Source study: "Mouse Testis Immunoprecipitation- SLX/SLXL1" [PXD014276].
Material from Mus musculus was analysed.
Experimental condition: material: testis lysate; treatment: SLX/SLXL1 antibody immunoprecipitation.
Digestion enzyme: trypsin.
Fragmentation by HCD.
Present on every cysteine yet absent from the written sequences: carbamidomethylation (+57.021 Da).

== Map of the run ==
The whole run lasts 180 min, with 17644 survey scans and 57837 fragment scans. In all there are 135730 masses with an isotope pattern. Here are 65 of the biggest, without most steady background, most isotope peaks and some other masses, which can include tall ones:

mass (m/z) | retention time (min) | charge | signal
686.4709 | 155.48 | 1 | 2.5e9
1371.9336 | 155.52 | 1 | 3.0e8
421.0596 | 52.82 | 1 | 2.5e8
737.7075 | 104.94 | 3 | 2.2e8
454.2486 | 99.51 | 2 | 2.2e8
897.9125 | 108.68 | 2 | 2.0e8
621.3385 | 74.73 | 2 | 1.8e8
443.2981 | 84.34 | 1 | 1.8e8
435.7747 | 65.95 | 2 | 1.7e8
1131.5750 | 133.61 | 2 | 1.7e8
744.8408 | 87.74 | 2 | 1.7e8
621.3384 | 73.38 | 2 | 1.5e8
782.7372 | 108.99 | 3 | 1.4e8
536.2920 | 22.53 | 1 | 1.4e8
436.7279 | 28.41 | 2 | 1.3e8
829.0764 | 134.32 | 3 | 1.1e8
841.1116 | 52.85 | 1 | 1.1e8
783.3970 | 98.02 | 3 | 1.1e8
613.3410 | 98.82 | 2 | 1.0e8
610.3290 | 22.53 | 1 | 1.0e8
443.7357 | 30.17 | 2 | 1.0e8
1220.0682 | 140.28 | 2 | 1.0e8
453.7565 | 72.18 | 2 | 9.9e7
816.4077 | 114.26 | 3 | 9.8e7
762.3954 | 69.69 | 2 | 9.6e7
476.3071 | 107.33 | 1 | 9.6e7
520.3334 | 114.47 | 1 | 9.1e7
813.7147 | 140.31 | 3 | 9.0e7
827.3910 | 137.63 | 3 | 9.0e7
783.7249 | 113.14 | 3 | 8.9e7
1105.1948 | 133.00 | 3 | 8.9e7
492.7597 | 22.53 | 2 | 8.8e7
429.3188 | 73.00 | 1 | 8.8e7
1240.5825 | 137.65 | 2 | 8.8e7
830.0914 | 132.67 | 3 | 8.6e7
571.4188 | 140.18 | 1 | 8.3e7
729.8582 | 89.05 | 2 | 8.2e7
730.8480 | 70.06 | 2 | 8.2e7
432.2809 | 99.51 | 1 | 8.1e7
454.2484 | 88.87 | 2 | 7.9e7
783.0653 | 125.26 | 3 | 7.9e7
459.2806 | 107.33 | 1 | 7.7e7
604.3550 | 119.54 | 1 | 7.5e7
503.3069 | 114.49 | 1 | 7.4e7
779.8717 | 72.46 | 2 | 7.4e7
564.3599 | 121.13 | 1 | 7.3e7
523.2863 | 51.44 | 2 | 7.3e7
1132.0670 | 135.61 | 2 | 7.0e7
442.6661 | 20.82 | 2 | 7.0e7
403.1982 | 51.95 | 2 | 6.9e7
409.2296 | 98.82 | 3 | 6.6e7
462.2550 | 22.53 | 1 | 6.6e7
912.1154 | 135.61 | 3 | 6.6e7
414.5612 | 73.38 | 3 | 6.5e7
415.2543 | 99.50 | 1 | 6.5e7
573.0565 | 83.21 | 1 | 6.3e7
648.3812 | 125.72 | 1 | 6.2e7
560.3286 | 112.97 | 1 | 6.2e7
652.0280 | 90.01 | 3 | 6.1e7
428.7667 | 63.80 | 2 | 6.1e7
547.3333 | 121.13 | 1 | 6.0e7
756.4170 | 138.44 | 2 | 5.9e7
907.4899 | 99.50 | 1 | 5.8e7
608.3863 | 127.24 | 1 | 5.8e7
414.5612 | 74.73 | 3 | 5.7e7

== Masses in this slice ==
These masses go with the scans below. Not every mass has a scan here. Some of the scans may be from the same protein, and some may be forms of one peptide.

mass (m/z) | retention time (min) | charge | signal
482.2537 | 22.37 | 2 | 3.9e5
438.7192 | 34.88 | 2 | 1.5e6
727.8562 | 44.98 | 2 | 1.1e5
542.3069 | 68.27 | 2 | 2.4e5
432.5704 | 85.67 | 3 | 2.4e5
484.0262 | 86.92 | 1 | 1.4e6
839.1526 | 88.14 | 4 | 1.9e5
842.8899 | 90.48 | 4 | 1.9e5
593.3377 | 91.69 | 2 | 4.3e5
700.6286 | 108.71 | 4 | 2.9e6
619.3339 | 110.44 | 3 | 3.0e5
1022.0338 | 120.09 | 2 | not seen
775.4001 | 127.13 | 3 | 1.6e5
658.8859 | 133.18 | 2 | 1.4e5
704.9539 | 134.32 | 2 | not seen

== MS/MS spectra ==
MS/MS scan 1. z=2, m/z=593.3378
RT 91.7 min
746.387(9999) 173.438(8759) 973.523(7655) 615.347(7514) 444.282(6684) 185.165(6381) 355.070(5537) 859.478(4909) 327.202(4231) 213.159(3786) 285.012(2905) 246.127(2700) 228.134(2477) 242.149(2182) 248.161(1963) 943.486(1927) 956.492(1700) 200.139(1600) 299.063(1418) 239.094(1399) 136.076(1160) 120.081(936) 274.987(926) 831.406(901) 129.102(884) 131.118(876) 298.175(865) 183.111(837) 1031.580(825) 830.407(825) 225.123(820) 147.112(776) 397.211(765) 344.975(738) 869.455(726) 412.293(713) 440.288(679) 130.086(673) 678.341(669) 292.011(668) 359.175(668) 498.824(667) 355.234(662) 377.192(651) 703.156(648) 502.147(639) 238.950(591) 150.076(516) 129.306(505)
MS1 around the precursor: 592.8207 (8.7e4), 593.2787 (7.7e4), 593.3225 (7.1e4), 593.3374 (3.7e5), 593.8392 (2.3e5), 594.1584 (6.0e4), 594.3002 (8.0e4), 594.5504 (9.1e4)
Top hit: VLNLMGNPVTK
Estimated probability: 99%
Alternative assignments: n/a
Marked peaks: [(147.112, "y1 +K"), (248.161, "y2 +T"), (444.282, "y4 +PV"), (615.347, "y6 +GN"), (746.387, "y7 +M"), (859.478, "y8 +L"), (973.523, "y9 +N"), (213.159, "b2 +VL"), (327.202, "b3 +N"), (440.288, "b4 +L"), (129.102, "y1-H2O"), (130.086, "y1-NH3"), (956.492, "y9-NH3"), (185.165, "a2"), (412.293, "a4"), (200.139, "internal LN-CO"), (228.134, "internal LN"), (298.175, "internal PVT"), (359.175, "internal NLM")]
Another precursor seems to contribute: LQLASFQYSK, charge 2, m/z 592.82; its peaks: b2 242.149, b3 355.234, y3 397.211, y7 830.407, y8 943.486

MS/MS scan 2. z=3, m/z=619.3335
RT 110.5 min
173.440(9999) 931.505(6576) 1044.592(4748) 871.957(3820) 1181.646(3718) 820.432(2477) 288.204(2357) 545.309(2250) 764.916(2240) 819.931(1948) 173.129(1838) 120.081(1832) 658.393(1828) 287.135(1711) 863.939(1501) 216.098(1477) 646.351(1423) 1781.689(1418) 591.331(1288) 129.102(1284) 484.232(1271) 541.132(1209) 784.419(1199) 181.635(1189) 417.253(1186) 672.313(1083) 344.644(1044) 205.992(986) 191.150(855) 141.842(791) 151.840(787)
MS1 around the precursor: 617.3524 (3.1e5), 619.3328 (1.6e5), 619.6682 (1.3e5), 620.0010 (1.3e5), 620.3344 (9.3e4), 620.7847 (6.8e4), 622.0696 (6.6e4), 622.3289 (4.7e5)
Top hit: ISQAFQHLCLLQEIR
Estimated probability: 99%
Alternative assignments: n/a
Marked peaks: [(288.204, "y2 +IR"), (417.253, "y3 +E"), (545.309, "y4 +Q"), (658.393, "y5 +L"), (931.505, "y7 +CL"), (1044.592, "y8 +L"), (1181.646, "y9 +H"), (591.331, "y9²⁺"), (871.957, "y14²⁺"), (646.351, "y10-H2O²⁺"), (819.931, "y13-NH3²⁺"), (173.129, "a2"), (216.098, "internal SQ"), (287.135, "internal SQA"), (484.232, "internal AFQH"), (120.081, "F immonium"), (820.432, "y13-NH3²⁺ 13C")]

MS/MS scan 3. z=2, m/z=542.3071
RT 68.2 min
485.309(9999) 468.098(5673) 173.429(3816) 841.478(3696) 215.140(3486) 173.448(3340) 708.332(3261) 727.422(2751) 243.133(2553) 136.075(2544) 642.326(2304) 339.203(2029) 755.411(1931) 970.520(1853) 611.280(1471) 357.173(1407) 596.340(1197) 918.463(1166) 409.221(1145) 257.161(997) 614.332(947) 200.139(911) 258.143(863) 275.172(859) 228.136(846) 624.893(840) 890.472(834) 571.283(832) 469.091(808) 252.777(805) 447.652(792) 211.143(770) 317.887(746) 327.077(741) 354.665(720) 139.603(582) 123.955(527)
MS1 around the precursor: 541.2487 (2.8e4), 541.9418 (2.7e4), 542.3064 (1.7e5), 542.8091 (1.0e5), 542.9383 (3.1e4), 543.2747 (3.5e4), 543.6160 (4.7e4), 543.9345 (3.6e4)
Top hit: IENLEPLQK
Estimated probability: 99%
Alternative assignments: n/a
Marked peaks: [(275.172, "y2 +QK"), (485.309, "y4 +PL"), (727.422, "y6 +LE"), (841.478, "y7 +N"), (970.520, "y8 +E"), (243.133, "b2 +IE"), (357.173, "b3 +N"), (257.161, "y2-H2O"), (258.143, "y2-NH3"), (596.340, "y5-H2O"), (215.140, "a2"), (200.139, "internal NL-CO"), (211.143, "internal PL"), (228.136, "internal NL"), (339.203, "internal PLQ")]

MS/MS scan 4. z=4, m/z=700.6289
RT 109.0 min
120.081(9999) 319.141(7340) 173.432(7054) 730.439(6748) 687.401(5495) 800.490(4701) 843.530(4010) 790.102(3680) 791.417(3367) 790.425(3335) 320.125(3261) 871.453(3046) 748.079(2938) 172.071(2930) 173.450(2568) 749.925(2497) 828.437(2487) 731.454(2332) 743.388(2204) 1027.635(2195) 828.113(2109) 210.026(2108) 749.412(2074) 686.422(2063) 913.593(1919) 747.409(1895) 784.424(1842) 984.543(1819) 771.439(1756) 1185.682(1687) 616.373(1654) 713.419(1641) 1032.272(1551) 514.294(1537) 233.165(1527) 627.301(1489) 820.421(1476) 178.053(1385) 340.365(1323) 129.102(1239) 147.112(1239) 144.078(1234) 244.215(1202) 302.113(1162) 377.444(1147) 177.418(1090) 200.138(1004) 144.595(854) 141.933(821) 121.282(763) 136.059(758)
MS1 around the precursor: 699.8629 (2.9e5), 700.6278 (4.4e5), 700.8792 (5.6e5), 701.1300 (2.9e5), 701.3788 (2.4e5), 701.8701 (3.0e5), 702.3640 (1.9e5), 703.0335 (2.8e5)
Top hit: no reliable match

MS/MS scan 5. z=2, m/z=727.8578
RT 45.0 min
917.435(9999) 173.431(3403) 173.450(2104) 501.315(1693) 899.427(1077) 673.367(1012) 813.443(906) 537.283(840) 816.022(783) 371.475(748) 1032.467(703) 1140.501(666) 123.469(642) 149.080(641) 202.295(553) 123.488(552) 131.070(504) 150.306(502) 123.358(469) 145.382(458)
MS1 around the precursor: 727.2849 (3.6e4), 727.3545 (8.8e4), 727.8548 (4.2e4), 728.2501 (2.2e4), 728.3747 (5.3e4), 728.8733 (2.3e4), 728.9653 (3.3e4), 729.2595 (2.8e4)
Top hit: unknown

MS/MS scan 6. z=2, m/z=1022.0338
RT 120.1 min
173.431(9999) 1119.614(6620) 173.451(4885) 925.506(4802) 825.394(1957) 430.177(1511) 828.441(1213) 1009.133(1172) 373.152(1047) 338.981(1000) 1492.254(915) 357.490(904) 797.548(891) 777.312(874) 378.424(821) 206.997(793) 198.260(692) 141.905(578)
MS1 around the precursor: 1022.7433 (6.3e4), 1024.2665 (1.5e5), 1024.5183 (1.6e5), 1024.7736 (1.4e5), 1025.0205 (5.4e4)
Top hit: (ac)-MQAGPVQAVPPPPPVATESK
Estimated probability: 90%
Alternative assignments: n/a
Marked peaks: [(828.441, "y8"), (925.506, "y9 +P"), (1119.614, "y11 +PP"), (373.152, "b3 +(ac)-MQA"), (430.177, "b4 +G"), (825.394, "b8")]

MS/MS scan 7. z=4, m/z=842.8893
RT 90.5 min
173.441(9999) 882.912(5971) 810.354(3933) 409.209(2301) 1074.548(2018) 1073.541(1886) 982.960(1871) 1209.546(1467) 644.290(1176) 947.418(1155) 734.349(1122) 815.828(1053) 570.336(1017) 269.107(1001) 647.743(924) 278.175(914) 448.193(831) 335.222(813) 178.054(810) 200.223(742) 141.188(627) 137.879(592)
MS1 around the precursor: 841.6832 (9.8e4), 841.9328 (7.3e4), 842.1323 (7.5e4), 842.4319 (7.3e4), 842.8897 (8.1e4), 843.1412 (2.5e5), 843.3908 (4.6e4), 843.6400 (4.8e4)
Top hit: MHPEVSEPPVDSVAEPSLEESAGDHGDAGPGIR
Estimated probability: 60%
Alternative assignments: n/a
Marked peaks: [(570.336, "y6"), (1209.546, "y13"), (882.912, "y18²⁺"), (947.418, "y19²⁺ +E"), (982.960, "y20²⁺ +A"), (269.107, "b2 +MH"), (810.354, "b7"), (644.290, "b12-H2O²⁺"), (409.209, "internal PPVD")]

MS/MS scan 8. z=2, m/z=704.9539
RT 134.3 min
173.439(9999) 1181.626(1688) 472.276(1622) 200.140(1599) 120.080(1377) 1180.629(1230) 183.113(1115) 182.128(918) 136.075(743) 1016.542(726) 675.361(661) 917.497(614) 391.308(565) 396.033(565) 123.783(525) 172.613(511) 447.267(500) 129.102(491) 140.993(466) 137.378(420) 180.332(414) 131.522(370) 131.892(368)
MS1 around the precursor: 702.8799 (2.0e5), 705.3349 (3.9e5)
Top hit: no confident match

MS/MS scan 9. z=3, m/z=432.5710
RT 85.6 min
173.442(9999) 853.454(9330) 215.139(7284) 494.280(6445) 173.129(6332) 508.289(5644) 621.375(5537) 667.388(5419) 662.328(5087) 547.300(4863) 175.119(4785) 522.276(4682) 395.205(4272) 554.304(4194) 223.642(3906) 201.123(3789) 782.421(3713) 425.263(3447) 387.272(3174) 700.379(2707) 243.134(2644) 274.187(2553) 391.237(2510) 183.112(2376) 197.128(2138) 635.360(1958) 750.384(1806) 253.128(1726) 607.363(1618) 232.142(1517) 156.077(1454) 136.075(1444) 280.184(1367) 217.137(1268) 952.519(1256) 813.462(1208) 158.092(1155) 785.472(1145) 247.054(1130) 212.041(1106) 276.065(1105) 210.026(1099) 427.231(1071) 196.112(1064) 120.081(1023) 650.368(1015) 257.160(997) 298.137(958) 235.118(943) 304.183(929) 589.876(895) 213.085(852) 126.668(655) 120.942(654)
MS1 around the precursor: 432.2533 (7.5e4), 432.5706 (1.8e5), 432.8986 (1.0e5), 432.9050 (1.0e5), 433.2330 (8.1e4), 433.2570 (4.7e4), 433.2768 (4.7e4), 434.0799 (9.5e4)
Top hit: LETVADIEHLR
Estimated probability: 99%
Alternative assignments: n/a
Marked peaks: [(175.119, "y1 +R"), (425.263, "y3 +HL"), (554.304, "y4 +E"), (667.388, "y5 +I"), (782.421, "y6 +D"), (853.454, "y7 +A"), (427.231, "y7²⁺"), (952.519, "y8 +V"), (243.134, "b2 +LE"), (158.092, "y1-NH3"), (650.368, "y5-NH3"), (215.139, "a2")]

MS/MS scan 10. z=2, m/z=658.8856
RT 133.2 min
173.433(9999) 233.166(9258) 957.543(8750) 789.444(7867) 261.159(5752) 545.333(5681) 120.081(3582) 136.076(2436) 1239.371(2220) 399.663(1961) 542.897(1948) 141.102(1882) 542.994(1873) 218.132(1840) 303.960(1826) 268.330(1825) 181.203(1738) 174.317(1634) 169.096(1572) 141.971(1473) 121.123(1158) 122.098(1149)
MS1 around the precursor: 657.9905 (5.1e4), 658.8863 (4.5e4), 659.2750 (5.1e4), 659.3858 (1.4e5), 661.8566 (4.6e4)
Top hit: FLVPAPFPSLTK
Estimated probability: 90%
Alternative assignments: n/a
Marked peaks: [(545.333, "y5"), (789.444, "y7 +PF"), (957.543, "y9 +PA"), (261.159, "b2 +FL"), (233.166, "a2"), (141.102, "internal PA-CO"), (169.096, "internal PA"), (120.081, "F immonium")]

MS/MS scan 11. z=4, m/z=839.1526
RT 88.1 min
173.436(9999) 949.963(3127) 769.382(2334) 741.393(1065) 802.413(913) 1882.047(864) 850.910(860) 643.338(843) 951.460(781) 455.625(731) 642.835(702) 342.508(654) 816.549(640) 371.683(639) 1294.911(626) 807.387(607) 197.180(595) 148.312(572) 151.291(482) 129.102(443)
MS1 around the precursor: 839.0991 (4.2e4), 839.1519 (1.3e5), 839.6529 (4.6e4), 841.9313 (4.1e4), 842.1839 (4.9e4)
Top hit: DRGETPLPDSEGSIPTSPEAEEKQPMGEIQK isolated at M+1
Estimated probability: 60%
Alternative assignments: n/a
Marked peaks: [(802.413, "y7"), (807.387, "y14²⁺"), (850.910, "y15²⁺ +S"), (949.963, "y17²⁺ +PT"), (769.382, "b7"), (129.102, "y1-H2O"), (741.393, "a7")]

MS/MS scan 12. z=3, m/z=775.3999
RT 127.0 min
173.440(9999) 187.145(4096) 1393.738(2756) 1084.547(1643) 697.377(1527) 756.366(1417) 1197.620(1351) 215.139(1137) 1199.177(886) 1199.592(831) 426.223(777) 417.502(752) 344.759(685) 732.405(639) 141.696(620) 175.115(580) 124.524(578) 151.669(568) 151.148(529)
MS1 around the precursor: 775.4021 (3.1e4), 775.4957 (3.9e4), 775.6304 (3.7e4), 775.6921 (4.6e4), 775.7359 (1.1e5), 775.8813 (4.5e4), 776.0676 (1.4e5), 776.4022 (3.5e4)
Top hit: TIENLSCLPVLNTLQMAHNR
Estimated probability: 90%
Alternative assignments: n/a
Marked peaks: [(426.223, "y3 +HNR"), (756.366, "y6 +QMA"), (1084.547, "y9 +NTL"), (1197.620, "y10 +L"), (1393.738, "y12 +PV"), (697.377, "y12²⁺"), (215.139, "b2 +TI"), (187.145, "a2")]

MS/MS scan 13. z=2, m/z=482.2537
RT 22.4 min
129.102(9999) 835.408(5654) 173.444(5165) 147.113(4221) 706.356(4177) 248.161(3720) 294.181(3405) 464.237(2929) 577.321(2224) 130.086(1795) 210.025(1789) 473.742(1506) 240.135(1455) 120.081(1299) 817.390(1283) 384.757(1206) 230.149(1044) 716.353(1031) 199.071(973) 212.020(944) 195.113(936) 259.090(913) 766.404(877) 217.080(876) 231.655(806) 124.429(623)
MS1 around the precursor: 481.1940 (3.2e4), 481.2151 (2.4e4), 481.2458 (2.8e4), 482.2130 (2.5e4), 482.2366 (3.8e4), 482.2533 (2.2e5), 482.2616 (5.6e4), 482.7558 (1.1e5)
Top hit: KEEISETK
Estimated probability: 99%
Alternative assignments: n/a
Marked peaks: [(147.113, "y1 +K"), (248.161, "y2 +T"), (464.237, "y4 +SE"), (577.321, "y5 +I"), (835.408, "y7 +EE"), (716.353, "b6"), (817.390, "b7 +T"), (129.102, "y1-H2O"), (130.086, "y1-NH3"), (240.135, "b2-H2O"), (230.149, "a2"), (473.742, "parent-NH3²⁺")]

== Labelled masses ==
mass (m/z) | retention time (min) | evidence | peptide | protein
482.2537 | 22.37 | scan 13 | KEEISETK | Dnaaf1
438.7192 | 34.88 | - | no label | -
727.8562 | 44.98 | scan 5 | no label | -
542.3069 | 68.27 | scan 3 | IENLEPLQK | Dnaaf1
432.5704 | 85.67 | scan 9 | LETVADIEHLR | Dnaaf1
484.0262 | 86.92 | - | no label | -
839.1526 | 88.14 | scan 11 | DRGETPLPDSEGSIPTSPEAEEKQPMGEIQK isolated at M+1 (uncertain) | Dnaaf1, if the peptide is right
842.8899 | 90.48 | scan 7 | MHPEVSEPPVDSVAEPSLEESAGDHGDAGPGIR (uncertain) | Dnaaf1, if the peptide is right
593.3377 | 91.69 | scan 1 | VLNLMGNPVTK | Dnaaf1
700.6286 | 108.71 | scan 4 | no label | -
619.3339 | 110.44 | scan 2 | ISQAFQHLCLLQEIR | Tekt2
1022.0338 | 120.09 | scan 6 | (ac)-MQAGPVQAVPPPPPVATESK | Sf3a1
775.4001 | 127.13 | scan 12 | TIENLSCLPVLNTLQMAHNR | Dnaaf1
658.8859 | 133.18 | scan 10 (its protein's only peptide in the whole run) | FLVPAPFPSLTK | Six6os1 (rests on one peptide)
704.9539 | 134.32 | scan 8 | no label | -

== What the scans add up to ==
- Scans 1, 3, 9, 12 and 13: 5 peptides of Dynein axonemal assembly factor 1 (Dnaaf1, Q9D2H9). These scans cover residues 34-41, 160-168, 181-211 and 243-253 of its 634 residues. Scans 7 and 11 may belong here too.